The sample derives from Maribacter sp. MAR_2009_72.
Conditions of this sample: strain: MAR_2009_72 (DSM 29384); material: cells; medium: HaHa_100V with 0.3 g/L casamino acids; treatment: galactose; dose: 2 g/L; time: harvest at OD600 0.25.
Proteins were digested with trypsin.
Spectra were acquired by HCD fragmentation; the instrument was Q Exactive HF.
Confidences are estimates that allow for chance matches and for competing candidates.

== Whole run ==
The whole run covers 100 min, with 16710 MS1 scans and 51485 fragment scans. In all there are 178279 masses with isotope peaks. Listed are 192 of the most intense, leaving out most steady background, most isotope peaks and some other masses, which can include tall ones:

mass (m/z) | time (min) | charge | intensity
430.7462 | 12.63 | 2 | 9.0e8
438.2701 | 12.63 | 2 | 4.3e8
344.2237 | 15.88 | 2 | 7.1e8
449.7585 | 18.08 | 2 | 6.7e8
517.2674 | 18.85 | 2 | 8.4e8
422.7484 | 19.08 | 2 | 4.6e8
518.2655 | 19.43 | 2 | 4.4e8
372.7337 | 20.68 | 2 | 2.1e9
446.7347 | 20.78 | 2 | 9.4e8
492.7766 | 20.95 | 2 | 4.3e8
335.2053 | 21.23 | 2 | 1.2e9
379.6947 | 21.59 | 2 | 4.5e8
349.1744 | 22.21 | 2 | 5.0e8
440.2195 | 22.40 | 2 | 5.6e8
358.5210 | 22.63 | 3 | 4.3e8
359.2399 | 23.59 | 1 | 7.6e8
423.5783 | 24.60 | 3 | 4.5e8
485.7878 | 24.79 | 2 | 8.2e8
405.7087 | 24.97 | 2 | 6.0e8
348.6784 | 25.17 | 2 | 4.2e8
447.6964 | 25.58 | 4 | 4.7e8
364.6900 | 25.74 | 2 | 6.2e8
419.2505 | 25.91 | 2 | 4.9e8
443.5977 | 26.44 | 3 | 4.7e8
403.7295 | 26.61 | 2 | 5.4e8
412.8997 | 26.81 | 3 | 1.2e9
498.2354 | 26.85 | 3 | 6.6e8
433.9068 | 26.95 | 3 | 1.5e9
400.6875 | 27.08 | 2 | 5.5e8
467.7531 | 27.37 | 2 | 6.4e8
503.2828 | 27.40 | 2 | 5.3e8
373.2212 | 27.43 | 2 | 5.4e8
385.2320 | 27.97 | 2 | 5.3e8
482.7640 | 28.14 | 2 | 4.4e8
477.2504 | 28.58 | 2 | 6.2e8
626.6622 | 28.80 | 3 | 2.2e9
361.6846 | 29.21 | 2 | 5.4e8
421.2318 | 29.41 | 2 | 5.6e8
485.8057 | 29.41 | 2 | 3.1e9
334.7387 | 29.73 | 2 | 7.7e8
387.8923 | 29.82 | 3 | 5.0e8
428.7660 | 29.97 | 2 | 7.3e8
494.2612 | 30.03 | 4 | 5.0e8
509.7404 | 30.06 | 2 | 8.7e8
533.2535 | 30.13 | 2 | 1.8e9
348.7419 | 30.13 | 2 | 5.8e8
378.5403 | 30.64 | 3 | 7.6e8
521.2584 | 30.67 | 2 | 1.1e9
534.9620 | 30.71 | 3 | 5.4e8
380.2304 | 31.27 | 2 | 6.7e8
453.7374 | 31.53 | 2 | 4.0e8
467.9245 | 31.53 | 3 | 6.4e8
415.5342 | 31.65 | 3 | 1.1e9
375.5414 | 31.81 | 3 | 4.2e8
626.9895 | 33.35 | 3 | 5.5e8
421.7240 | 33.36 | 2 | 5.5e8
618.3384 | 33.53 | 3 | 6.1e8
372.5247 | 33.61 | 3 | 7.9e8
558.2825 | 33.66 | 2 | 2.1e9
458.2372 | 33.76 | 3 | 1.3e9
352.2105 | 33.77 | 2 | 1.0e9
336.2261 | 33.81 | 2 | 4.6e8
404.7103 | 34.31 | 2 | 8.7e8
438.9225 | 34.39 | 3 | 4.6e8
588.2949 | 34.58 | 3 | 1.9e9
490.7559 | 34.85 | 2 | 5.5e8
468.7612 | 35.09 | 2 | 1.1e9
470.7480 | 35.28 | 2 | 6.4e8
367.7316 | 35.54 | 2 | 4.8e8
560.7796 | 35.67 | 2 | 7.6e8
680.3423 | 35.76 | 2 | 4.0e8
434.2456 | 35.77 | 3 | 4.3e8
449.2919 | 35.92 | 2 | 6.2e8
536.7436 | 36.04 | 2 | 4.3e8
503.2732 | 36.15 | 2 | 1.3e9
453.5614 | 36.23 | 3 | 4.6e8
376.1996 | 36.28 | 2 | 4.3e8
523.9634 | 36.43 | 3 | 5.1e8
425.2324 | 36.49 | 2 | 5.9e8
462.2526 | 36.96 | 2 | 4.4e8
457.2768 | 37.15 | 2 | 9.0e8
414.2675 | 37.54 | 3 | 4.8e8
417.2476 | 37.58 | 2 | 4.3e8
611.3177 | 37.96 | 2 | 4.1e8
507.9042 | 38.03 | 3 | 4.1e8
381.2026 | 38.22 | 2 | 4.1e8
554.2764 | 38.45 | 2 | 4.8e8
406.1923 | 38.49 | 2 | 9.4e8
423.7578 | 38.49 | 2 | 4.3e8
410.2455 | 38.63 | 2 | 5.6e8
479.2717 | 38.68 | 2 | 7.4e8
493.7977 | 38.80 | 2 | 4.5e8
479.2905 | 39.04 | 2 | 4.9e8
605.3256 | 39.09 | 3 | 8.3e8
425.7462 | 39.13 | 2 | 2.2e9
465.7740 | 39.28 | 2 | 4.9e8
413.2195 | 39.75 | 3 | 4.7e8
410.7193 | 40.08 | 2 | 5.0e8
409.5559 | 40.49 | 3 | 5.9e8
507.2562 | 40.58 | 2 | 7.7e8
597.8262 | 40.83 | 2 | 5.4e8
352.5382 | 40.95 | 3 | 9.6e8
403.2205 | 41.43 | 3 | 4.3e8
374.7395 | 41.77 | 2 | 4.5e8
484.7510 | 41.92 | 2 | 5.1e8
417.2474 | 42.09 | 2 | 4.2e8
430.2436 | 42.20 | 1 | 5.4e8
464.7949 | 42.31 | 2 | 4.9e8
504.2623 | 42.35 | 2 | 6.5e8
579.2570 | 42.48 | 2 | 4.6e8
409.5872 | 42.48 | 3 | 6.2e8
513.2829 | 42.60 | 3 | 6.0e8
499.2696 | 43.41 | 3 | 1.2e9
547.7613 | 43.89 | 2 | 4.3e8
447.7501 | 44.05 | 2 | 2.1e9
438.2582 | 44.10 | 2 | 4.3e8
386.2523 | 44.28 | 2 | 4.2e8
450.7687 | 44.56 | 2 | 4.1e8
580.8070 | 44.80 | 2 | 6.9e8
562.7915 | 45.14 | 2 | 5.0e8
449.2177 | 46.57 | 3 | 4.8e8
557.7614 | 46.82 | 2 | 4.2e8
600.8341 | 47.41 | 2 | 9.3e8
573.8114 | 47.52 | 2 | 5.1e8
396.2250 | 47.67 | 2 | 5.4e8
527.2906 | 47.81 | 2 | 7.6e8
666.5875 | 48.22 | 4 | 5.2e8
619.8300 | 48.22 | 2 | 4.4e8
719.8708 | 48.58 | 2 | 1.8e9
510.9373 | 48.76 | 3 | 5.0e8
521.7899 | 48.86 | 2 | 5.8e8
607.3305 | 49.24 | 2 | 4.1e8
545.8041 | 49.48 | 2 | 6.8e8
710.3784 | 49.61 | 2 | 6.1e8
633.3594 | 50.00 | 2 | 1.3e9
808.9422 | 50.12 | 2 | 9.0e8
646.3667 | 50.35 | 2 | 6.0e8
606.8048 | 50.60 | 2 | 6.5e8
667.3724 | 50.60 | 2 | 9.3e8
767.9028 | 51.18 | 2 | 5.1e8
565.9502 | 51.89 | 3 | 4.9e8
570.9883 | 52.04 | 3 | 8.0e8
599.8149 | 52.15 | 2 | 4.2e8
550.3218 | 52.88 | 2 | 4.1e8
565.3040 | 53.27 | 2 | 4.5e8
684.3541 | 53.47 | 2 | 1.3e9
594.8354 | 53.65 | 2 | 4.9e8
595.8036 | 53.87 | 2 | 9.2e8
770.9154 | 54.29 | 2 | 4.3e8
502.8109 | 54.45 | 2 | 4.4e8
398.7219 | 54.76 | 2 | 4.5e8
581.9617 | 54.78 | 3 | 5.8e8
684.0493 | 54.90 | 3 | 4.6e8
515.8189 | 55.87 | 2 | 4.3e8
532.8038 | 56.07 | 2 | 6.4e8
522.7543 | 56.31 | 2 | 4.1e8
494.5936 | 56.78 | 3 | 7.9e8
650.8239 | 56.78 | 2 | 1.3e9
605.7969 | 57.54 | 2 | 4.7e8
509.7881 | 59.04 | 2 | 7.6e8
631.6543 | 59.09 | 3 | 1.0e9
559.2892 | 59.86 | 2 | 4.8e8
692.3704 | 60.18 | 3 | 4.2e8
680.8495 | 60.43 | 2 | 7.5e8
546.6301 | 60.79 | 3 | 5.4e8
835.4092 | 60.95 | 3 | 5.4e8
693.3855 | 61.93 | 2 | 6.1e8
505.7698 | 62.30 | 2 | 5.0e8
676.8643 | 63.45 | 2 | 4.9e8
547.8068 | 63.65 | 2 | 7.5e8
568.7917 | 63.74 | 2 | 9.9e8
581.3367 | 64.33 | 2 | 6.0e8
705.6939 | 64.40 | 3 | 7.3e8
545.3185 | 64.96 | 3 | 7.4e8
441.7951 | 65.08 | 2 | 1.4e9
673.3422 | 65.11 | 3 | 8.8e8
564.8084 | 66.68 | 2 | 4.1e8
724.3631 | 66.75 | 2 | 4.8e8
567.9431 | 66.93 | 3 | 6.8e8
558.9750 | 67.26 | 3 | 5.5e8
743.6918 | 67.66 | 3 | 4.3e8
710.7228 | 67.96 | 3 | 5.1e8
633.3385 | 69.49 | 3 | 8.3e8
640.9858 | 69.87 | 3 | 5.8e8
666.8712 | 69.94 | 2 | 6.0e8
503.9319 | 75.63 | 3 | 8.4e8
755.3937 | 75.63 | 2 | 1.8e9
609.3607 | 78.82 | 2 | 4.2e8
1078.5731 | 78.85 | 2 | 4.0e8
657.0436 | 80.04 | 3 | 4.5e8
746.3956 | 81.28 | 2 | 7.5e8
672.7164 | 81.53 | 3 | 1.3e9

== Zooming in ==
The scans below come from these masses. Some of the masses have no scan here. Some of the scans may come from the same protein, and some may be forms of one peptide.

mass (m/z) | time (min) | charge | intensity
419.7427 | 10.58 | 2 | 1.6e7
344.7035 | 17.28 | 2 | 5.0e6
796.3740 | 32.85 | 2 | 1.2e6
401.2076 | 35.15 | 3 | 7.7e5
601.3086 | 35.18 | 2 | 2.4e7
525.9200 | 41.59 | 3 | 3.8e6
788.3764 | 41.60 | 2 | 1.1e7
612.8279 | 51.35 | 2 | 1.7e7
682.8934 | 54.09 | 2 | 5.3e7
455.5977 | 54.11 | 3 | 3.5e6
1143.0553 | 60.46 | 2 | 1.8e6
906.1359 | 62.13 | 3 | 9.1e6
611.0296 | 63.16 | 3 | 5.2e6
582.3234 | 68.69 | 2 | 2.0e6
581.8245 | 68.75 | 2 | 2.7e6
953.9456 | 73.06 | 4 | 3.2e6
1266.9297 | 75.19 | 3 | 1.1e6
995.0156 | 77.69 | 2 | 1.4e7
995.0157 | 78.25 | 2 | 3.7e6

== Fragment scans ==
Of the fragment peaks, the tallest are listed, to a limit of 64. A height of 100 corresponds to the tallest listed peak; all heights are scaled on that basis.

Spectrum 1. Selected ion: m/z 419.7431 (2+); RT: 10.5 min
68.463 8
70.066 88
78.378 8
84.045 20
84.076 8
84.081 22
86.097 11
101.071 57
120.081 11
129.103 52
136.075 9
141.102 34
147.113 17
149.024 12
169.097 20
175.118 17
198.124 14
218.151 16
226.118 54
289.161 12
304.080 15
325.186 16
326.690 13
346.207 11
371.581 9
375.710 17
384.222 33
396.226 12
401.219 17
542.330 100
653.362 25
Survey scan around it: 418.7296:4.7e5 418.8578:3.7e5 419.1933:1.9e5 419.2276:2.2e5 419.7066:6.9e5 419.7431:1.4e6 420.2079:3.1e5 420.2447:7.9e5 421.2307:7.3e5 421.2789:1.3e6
Proposed sequence: APQPVQAK
How sure: 0.95
Fragment assignments: 147.11 [y1+], 218.15 [y2+], 346.21 [y3+], 542.33 [y5+], 384.22 [y7++], 169.10 [b2+], 129.10 [y1-H2O+], 653.36 [y6-NH3+], 375.71 [y7-NH3++], 141.10 [a2+], 198.12 [int. PQ-CO], 226.12 [int. PQ], 325.19 [int. QPV], 396.23 [int. PVQA], 70.07 [Imm-P], 84.05 [Imm-Q-NH3], 84.08 [Imm-K-NH3], 101.07 [Imm-Q]

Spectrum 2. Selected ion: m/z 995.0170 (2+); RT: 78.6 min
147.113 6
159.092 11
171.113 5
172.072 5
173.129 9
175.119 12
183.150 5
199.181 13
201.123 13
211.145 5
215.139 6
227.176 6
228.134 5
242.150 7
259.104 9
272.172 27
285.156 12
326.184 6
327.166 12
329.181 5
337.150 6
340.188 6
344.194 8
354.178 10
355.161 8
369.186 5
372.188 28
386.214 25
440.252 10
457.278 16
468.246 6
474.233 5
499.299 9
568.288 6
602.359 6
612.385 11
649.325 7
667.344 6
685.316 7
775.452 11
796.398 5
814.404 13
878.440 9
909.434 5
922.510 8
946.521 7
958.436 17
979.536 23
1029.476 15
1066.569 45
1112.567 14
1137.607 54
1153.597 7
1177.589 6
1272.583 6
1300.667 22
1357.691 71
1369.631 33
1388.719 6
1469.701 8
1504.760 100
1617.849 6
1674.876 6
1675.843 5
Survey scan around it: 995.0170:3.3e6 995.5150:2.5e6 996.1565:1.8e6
Proposed sequence: not identified

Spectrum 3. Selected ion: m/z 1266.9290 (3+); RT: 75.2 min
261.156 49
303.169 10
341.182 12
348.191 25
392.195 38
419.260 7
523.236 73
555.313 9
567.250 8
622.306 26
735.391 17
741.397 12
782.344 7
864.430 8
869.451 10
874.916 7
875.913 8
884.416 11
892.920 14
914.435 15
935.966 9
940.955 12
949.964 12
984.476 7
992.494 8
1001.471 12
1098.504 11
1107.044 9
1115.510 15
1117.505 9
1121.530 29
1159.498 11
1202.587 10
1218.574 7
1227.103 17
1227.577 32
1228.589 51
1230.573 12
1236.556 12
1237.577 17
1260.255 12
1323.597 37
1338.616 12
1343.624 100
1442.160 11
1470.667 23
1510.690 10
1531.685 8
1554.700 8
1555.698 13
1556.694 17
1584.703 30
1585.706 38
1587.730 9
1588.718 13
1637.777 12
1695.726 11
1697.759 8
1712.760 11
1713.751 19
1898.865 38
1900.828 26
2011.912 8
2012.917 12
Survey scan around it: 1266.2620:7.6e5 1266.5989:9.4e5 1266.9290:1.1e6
Proposed sequence: IAYVDQSHSNIDPDKTIWQ[Deamidated]NFSDEQELVMMGGK isolated at M+2
How sure: 0.75
Also possible: IAYVDQSHSNIDPDKTIWQN[Deamidated]FSDEQELVMMGGK isolated at M+2 - 0.15
Fragment assignments (best match): 261.16 [y3+], 392.20 [y4+], 523.24 [y5+], 622.31 [y6+], 735.39 [y7+], 864.43 [y8+], 992.49 [y9+], 1121.53 [y10+], 1236.56 [y11+], 1323.60 [y12+], 1470.67 [y13+], 1584.70 [y14+], 1713.75 [y15+], 2012.92 [y17+], 1227.58 [y21++], 1442.16 [y25++], 1510.69 [y26++], 348.19 [b3+], 914.44 [b8+], 1001.47 [b9+], 1115.51 [b10+], 1228.59 [b11+], 1343.62 [b12+], 1555.70 [b14+], 892.92 [b16++], 1107.04 [b19++], 1237.58 [b21++], 1338.62 [b23++], 1531.69 [b26++], 1637.78 [b28++], 1695.73 [y15-H2O+], 1218.57 [y21-H2O++], 884.42 [b16-NH3++], 940.96 [b17-NH3++], 1260.26 [parent-H2O+++], 1898.87 [parent++], 341.18 [int. PDK], 555.31 [int. PDKTI], 741.40 [int. PDKTIW], 1556.69 [b14+ isotope], 1585.71 [y14+ isotope]

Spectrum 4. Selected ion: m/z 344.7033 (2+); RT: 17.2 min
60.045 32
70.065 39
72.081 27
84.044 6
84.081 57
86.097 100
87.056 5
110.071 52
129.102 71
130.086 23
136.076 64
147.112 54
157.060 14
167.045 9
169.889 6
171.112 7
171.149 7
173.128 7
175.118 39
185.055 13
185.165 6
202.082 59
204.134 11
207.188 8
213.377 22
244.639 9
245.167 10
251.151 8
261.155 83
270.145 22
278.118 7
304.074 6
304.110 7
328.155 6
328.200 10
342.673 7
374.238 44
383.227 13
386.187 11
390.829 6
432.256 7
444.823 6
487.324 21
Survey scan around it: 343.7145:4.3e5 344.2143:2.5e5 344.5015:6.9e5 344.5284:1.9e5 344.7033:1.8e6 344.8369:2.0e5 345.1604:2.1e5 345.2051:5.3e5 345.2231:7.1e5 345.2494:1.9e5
Proposed sequence: SNIIGGK
How sure: 0.99
Fragment assignments: 147.11 [y1+], 204.13 [y2+], 261.16 [y3+], 374.24 [y4+], 487.32 [y5+], 202.08 [b2+], 129.10 [y1-H2O+], 130.09 [y1-NH3+], 185.06 [b2-NH3+], 60.05 [a1+], 171.11 [int. IG], 84.08 [Imm-K-NH3], 86.10 [Imm-L/I], 87.06 [Imm-N]

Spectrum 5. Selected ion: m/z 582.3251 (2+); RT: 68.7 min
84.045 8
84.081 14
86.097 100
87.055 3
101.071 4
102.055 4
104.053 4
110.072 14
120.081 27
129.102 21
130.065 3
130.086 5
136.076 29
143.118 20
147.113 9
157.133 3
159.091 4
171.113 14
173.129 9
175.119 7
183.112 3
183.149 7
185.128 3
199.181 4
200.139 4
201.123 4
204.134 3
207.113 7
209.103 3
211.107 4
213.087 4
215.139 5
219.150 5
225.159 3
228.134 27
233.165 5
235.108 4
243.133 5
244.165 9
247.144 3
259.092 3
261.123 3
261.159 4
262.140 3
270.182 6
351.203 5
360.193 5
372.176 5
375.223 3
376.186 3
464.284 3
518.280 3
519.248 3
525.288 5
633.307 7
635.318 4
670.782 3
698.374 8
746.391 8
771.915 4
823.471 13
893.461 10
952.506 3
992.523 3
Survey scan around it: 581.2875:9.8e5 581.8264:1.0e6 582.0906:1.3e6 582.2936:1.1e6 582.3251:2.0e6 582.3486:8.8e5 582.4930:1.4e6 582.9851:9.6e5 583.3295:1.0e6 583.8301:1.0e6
Proposed sequence: LPDYFGILPK isolated at M+1
How sure: 0.30
Fragment assignments: 147.11 [y1+], 244.17 [y2+], 952.51 [y8+], 525.29 [y9++], 129.10 [y1-H2O+], 130.09 [y1-NH3+], 183.15 [a2+], 84.08 [Imm-K-NH3], 86.10 [Imm-L/I], 120.08 [Imm-F], 136.08 [Imm-Y]

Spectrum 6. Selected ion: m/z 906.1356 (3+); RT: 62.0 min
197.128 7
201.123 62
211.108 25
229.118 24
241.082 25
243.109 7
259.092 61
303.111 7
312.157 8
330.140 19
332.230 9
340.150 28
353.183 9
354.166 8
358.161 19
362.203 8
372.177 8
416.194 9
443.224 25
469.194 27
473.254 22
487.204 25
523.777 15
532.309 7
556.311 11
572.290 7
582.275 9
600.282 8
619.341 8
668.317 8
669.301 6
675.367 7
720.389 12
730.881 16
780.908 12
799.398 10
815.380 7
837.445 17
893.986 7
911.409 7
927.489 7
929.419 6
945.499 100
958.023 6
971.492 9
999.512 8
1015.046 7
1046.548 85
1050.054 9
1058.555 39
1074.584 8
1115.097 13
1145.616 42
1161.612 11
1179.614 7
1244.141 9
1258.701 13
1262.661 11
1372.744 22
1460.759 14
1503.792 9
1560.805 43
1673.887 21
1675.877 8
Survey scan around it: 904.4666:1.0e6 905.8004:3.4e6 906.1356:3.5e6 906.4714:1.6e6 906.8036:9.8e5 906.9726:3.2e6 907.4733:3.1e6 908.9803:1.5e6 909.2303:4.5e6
Proposed sequence: EVEEISNQIIGMNLVTPQTSAEGKK isolated at M+1
How sure: 0.99
Fragment assignments: 332.23 [y3+], 532.31 [y5+], 619.34 [y6+], 720.39 [y7+], 945.50 [y9+], 473.25 [y9++], 1046.55 [y10+], 523.78 [y10++], 1145.62 [y11+], 1258.70 [y12+], 1372.74 [y13+], 1503.79 [y14+], 1560.81 [y15+], 780.91 [y15++], 1673.89 [y16+], 837.45 [y16++], 893.99 [y17++], 958.02 [y18++], 1015.05 [y19++], 1058.56 [y20++], 1115.10 [y21++], 1179.61 [y22++], 1244.14 [y23++], 229.12 [b2+], 358.16 [b3+], 487.20 [b4+], 600.28 [b5+], 929.42 [b8+], 927.49 [y9-H2O+], 211.11 [b2-H2O+], 340.15 [b3-H2O+], 469.19 [b4-H2O+], 582.28 [b5-H2O+], 911.41 [b8-H2O+], 201.12 [a2+], 572.29 [a5+], 241.08 [int. EE-H2O], 243.11 [int. NQ], 259.09 [int. EE], 303.11 [int. GMN], 330.14 [int. SNQ], 354.17 [int. EEI-H2O], 372.18 [int. EEI], 416.19 [int. IGMN], 443.22 [int. ISNQ]

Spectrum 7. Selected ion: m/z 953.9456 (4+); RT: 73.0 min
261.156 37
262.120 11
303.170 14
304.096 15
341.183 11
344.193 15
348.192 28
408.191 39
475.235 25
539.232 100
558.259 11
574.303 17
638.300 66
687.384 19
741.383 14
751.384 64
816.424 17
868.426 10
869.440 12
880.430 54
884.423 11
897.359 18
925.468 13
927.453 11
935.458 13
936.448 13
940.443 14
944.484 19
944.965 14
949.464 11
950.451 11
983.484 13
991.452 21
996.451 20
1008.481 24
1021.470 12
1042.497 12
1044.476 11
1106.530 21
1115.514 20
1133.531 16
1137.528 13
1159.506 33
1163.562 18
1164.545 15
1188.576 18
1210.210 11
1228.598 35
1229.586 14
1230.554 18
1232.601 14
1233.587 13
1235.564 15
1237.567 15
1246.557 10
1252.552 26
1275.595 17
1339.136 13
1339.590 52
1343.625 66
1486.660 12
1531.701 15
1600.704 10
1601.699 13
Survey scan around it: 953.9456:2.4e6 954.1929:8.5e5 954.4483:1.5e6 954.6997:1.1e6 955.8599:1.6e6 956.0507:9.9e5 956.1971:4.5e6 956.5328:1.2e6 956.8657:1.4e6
Proposed sequence: IAYVDQSHSNIDPDKTIWQNFSDEQELVMM[Oxidation]GGK isolated at M+1
How sure: 0.80
Also possible: IAYVDQSHSNIDPDKTIWQN[Deamidated]FSDEQELVMM[Oxidation]GGK - 0.05
Deamidation and a 13C precursor both add about 1 Da.
Fragment assignments (best match): 261.16 [y3+], 408.19 [y4+], 539.23 [y5+], 638.30 [y6+], 751.38 [y7+], 880.43 [y8+], 1008.48 [y9+], 1137.53 [y10+], 1252.55 [y11+], 1339.59 [y12+], 1486.66 [y13+], 1600.70 [y14+], 348.19 [b3+], 1115.51 [b10+], 558.26 [b10++], 1228.60 [b11+], 1343.63 [b12+], 949.46 [b17++], 1042.50 [b18++], 1106.53 [b19++], 1163.56 [b20++], 344.19 [y4-CH4SO+], 475.24 [y5-CH4SO+], 574.30 [y6-CH4SO+], 687.38 [y7-CH4SO+], 816.42 [y8-CH4SO+], 944.48 [y9-CH4SO+], 991.45 [y9-NH3+], 1275.60 [y12-CH4SO+], 884.42 [b16-NH3++], 262.12 [int. NF], 341.18 [int. PDK], 1601.70 [y14+ isotope]

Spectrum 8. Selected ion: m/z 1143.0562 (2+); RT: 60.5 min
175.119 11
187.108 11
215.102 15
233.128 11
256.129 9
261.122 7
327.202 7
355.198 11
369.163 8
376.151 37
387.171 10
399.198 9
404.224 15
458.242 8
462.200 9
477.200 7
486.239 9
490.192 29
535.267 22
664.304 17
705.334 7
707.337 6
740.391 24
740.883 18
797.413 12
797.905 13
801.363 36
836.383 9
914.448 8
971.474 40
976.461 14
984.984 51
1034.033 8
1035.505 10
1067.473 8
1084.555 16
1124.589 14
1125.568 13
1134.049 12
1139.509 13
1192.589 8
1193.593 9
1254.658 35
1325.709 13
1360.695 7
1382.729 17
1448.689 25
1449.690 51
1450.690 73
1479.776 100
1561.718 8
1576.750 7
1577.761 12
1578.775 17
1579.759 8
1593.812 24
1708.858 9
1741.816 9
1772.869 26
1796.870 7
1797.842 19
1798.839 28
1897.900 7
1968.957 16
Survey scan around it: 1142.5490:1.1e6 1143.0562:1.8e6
Proposed sequence: DVTPYDNPGALGLGIHEMGTAR isolated at M+1
How sure: 0.99
Fragment assignments: 175.12 [y1+], 404.22 [y4+], 535.27 [y5+], 664.30 [y6+], 801.36 [y7+], 914.45 [y8+], 971.47 [y9+], 1084.56 [y10+], 1254.66 [y12+], 1325.71 [y13+], 1382.73 [y14+], 1479.78 [y15+], 740.39 [y15++], 1593.81 [y16+], 797.41 [y16++], 1708.86 [y17+], 1968.96 [y19+], 984.98 [y19++], 1035.51 [y20++], 215.10 [b2+], 976.46 [y19-NH3++], 187.11 [a2+], 1134.05 [parent-NH3++], 233.13 [int. PY-CO], 261.12 [int. PY], 376.15 [int. PYD], 477.20 [int. TPYD], 490.19 [int. PYDN]

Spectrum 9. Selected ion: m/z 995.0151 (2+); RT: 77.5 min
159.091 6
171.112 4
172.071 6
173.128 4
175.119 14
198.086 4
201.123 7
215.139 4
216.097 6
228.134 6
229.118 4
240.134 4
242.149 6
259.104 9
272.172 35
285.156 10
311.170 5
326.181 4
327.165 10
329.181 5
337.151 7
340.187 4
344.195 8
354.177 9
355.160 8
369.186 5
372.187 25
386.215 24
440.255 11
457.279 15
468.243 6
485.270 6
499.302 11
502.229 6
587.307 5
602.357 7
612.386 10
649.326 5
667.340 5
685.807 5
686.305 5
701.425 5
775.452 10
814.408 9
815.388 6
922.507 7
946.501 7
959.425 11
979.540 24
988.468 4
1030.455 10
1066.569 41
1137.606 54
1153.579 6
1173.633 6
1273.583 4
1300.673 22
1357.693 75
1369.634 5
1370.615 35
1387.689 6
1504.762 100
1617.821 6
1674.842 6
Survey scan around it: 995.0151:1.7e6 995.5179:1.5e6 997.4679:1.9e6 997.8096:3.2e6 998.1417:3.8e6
Proposed sequence: unknown

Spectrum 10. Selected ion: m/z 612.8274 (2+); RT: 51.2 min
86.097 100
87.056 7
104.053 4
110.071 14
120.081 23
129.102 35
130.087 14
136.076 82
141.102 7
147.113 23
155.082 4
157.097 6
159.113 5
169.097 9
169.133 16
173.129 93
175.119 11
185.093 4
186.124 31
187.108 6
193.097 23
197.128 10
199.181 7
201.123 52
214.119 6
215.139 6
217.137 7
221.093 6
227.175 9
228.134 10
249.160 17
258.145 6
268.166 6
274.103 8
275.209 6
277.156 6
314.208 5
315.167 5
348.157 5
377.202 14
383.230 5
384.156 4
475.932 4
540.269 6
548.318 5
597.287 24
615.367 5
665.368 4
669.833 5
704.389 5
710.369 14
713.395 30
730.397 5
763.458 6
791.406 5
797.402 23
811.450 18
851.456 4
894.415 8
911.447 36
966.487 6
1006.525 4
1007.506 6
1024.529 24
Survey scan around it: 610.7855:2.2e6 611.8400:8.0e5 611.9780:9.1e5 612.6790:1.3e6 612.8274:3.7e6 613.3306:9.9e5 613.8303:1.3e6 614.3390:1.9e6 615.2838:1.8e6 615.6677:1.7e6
Proposed sequence: SLLNSLGYTEK
How sure: 0.99
Fragment assignments: 147.11 [y1+], 377.20 [y3+], 540.27 [y4+], 597.29 [y5+], 710.37 [y6+], 797.40 [y7+], 911.45 [y8+], 1024.53 [y9+], 201.12 [b2+], 314.21 [b3+], 129.10 [y1-H2O+], 130.09 [y1-NH3+], 258.15 [y2-H2O+], 894.42 [y8-NH3+], 1006.53 [y9-H2O+], 1007.51 [y9-NH3+], 173.13 [a2+], 193.10 [int. GY-CO], 199.18 [int. LL-CO], 221.09 [int. GY], 227.18 [int. LL], 228.13 [int. LN], 315.17 [int. LNS], 86.10 [Imm-L/I], 87.06 [Imm-N], 136.08 [Imm-Y]

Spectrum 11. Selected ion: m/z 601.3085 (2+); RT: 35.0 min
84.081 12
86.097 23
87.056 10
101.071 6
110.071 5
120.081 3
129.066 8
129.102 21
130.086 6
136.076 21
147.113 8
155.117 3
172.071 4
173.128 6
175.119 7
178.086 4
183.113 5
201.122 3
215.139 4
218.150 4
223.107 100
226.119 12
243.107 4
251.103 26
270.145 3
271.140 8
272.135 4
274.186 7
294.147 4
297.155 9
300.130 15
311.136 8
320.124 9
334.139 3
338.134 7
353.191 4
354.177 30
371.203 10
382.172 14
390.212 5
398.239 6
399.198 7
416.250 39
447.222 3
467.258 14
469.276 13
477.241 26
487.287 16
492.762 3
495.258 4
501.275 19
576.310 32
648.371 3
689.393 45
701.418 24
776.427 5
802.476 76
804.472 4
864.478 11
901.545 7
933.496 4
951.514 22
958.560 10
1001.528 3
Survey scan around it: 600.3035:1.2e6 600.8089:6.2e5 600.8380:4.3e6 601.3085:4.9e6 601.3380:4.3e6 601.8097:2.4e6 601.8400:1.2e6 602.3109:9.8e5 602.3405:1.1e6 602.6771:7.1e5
Proposed sequence: SYSYTLAPTAK
How sure: 0.99
Fragment assignments: 147.11 [y1+], 218.15 [y2+], 416.25 [y4+], 487.29 [y5+], 701.42 [y7+], 864.48 [y8+], 951.51 [y9+], 251.10 [b2+], 338.13 [b3+], 129.10 [y1-H2O+], 130.09 [y1-NH3+], 201.12 [y2-NH3+], 398.24 [y4-H2O+], 469.28 [y5-H2O+], 933.50 [y9-H2O+], 467.26 [y9-H2O++], 320.12 [b3-H2O+], 223.11 [a2+], 215.14 [int. TL], 270.15 [int. APT], 84.08 [Imm-K-NH3], 86.10 [Imm-L/I], 136.08 [Imm-Y]

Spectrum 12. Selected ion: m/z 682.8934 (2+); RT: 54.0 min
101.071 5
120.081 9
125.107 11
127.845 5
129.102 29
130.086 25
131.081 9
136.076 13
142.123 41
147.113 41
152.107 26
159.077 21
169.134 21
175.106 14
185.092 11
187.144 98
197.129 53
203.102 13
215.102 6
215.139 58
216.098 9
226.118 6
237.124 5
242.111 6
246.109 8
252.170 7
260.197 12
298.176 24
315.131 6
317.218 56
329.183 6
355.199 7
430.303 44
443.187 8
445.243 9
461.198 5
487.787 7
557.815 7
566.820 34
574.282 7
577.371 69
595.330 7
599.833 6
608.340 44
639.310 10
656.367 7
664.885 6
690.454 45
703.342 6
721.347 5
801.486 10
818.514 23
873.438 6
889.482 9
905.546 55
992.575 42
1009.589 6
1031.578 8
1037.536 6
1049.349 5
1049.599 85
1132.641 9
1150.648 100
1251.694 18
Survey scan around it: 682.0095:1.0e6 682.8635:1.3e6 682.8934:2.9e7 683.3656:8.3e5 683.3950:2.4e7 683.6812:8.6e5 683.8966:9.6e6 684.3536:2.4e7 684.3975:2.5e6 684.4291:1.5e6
Proposed sequence: LTTGSSQIFLGLK
How sure: 0.99
Fragment assignments: 147.11 [y1+], 260.20 [y2+], 317.22 [y3+], 430.30 [y4+], 577.37 [y5+], 690.45 [y6+], 818.51 [y7+], 905.55 [y8+], 992.58 [y9+], 1049.60 [y10+], 1150.65 [y11+], 1251.69 [y12+], 215.14 [b2+], 129.10 [y1-H2O+], 130.09 [y1-NH3+], 801.49 [y7-NH3+], 487.79 [y9-H2O++], 1132.64 [y11-H2O+], 566.82 [y11-H2O++], 197.13 [b2-H2O+], 298.18 [b3-H2O+], 355.20 [b4-H2O+], 187.14 [a2+], 131.08 [int. TG-CO], 159.08 [int. TG], 175.11 [int. TT-CO], 185.09 [int. TT-H2O], 203.10 [int. TT], 216.10 [int. SQ], 246.11 [int. TGS], 329.18 [int. SQI], 101.07 [Imm-Q], 120.08 [Imm-F]

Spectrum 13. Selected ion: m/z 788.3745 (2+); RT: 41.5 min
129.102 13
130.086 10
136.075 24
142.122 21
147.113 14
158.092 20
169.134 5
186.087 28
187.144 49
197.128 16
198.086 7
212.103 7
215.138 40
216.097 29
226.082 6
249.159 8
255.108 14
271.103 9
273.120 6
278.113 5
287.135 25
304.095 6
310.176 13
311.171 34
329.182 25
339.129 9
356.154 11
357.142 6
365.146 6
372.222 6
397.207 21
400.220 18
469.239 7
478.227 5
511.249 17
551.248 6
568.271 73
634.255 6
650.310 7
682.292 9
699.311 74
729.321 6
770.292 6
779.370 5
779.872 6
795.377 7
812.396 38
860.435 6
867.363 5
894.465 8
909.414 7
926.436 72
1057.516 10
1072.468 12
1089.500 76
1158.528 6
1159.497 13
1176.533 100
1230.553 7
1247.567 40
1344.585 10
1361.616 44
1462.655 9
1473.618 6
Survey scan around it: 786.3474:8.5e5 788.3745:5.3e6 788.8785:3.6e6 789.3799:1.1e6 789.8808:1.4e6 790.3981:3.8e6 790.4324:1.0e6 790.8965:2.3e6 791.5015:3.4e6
Proposed sequence: ITNASYNLMGNSYK
How sure: 0.99
Fragment assignments: 147.11 [y1+], 310.18 [y2+], 397.21 [y3+], 511.25 [y4+], 568.27 [y5+], 699.31 [y6+], 812.40 [y7+], 926.44 [y8+], 1089.50 [y9+], 1176.53 [y10+], 1247.57 [y11+], 1361.62 [y12+], 1462.66 [y13+], 215.14 [b2+], 329.18 [b3+], 400.22 [b4+], 650.31 [b6+], 129.10 [y1-H2O+], 130.09 [y1-NH3+], 551.25 [y5-NH3+], 909.41 [y8-NH3+], 1072.47 [y9-NH3+], 1158.53 [y10-H2O+], 1159.50 [y10-NH3+], 1230.55 [y11-NH3+], 1344.59 [y12-NH3+], 197.13 [b2-H2O+], 311.17 [b3-H2O+], 469.24 [b5-H2O+], 187.14 [a2+], 372.22 [a4+], 779.37 [parent-H2O++], 158.09 [int. NA-CO], 186.09 [int. NA], 198.09 [int. TN-H2O], 216.10 [int. TN], 255.11 [int. NAS-H2O], 273.12 [int. NAS], 278.11 [int. YN], 287.14 [int. TNA], 365.15 [int. SYN], 478.23 [int. SYNL], 136.08 [Imm-Y], 779.87 [parent-H2O++ isotope]

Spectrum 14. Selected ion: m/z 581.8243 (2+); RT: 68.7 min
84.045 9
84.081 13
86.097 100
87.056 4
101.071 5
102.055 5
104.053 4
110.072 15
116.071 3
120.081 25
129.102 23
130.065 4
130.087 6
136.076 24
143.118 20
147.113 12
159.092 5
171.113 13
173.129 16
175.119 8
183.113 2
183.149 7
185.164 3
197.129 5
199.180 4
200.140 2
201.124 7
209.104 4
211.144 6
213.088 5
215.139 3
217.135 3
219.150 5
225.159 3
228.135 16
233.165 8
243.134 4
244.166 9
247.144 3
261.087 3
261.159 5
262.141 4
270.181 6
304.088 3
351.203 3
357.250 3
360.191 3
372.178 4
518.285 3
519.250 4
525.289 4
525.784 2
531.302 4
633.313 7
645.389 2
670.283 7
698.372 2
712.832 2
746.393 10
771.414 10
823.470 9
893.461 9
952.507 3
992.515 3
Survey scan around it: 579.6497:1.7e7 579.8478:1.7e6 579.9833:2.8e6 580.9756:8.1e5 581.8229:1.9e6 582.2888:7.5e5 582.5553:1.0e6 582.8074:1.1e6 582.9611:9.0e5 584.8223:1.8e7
Proposed sequence: LPDYFGILPK
How sure: 0.90
Fragment assignments: 147.11 [y1+], 244.17 [y2+], 357.25 [y3+], 952.51 [y8+], 525.29 [y9++], 211.14 [b2+], 129.10 [y1-H2O+], 130.09 [y1-NH3+], 183.15 [a2+], 84.08 [Imm-K-NH3], 86.10 [Imm-L/I], 120.08 [Imm-F], 136.08 [Imm-Y]

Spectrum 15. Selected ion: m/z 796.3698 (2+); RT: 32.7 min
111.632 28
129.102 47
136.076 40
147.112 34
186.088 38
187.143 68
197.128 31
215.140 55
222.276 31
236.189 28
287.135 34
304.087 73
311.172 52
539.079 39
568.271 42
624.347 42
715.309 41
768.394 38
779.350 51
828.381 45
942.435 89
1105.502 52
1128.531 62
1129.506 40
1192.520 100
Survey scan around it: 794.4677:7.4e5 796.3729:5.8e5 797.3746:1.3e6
Compared with scan 13, this peptide measures about 15.99 Da heavier. Recurring here: that scan's b2+, y1+ and y5+. Moved by the same mass: scan 13's y6+ to 715.31, y7+ to 828.38, y8+ to 942.44, y9+ to 1105.50, y10+ to 1192.52.
Proposed sequence: ITNASYNLM[Oxidation]GNSYK
How sure: 0.90
Fragment assignments: 147.11 [y1+], 568.27 [y5+], 715.31 [y6+], 828.38 [y7+], 942.44 [y8+], 1105.50 [y9+], 1192.52 [y10+], 215.14 [b2+], 129.10 [y1-H2O+], 1128.53 [y10-CH4SO+], 197.13 [b2-H2O+], 311.17 [b3-H2O+], 187.14 [a2+], 186.09 [int. NA], 287.14 [int. TNA], 136.08 [Imm-Y]

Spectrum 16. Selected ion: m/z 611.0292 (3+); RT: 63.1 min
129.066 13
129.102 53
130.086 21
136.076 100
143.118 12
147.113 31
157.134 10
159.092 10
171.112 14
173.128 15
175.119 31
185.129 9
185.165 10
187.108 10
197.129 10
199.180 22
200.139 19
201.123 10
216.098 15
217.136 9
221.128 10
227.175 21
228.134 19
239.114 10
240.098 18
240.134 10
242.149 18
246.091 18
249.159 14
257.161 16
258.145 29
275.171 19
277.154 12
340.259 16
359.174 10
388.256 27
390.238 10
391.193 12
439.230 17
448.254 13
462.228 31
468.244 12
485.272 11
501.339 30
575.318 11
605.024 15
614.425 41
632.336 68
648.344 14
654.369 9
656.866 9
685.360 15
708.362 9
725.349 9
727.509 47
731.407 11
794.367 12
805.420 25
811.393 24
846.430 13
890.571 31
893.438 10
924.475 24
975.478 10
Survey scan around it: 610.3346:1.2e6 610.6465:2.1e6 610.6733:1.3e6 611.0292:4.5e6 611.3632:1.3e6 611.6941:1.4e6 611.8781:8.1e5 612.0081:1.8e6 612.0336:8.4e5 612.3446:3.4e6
Proposed sequence: QQSIKENLYLLLLQK
How sure: 0.99
Fragment assignments: 147.11 [y1+], 275.17 [y2+], 388.26 [y3+], 501.34 [y4+], 614.43 [y5+], 727.51 [y6+], 890.57 [y7+], 129.10 [y1-H2O+], 130.09 [y1-NH3+], 257.16 [y2-H2O+], 258.15 [y2-NH3+], 239.11 [b2-H2O+], 240.10 [b2-NH3+], 439.23 [b4-H2O+], 811.39 [b7-NH3+], 924.48 [b8-NH3+], 656.87 [b11-H2O++], 605.02 [parent-H2O+++], 340.26 [int. LLL], 390.24 [int. LYL], 485.27 [int. IKEN], 136.08 [Imm-Y]

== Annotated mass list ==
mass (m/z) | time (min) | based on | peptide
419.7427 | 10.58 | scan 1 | APQPVQAK
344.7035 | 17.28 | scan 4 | SNIIGGK
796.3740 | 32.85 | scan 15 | ITNASYNLM[Oxidation]GNSYK
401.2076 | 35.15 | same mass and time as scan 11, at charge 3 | SYSYTLAPTAK
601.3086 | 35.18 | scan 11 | SYSYTLAPTAK
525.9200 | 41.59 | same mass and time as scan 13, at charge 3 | ITNASYNLMGNSYK
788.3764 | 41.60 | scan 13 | ITNASYNLMGNSYK
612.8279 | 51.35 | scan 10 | SLLNSLGYTEK
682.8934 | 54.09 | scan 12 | LTTGSSQIFLGLK
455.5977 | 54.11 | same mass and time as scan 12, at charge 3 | LTTGSSQIFLGLK
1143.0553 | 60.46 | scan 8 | DVTPYDNPGALGLGIHEMGTAR isolated at M+1
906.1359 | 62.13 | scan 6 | EVEEISNQIIGMNLVTPQTSAEGKK isolated at M+1
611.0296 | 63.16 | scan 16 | QQSIKENLYLLLLQK
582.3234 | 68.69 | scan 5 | LPDYFGILPK isolated at M+1 (only a guess)
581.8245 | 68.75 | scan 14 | LPDYFGILPK
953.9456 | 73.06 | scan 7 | IAYVDQSHSNIDPDKTIWQNFSDEQELVMM[Oxidation]GGK isolated at M+1 (uncertain)
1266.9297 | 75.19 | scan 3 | IAYVDQSHSNIDPDKTIWQ[Deamidated]NFSDEQELVMMGGK isolated at M+2 (uncertain)
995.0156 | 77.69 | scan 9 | unassigned
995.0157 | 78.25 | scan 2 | unassigned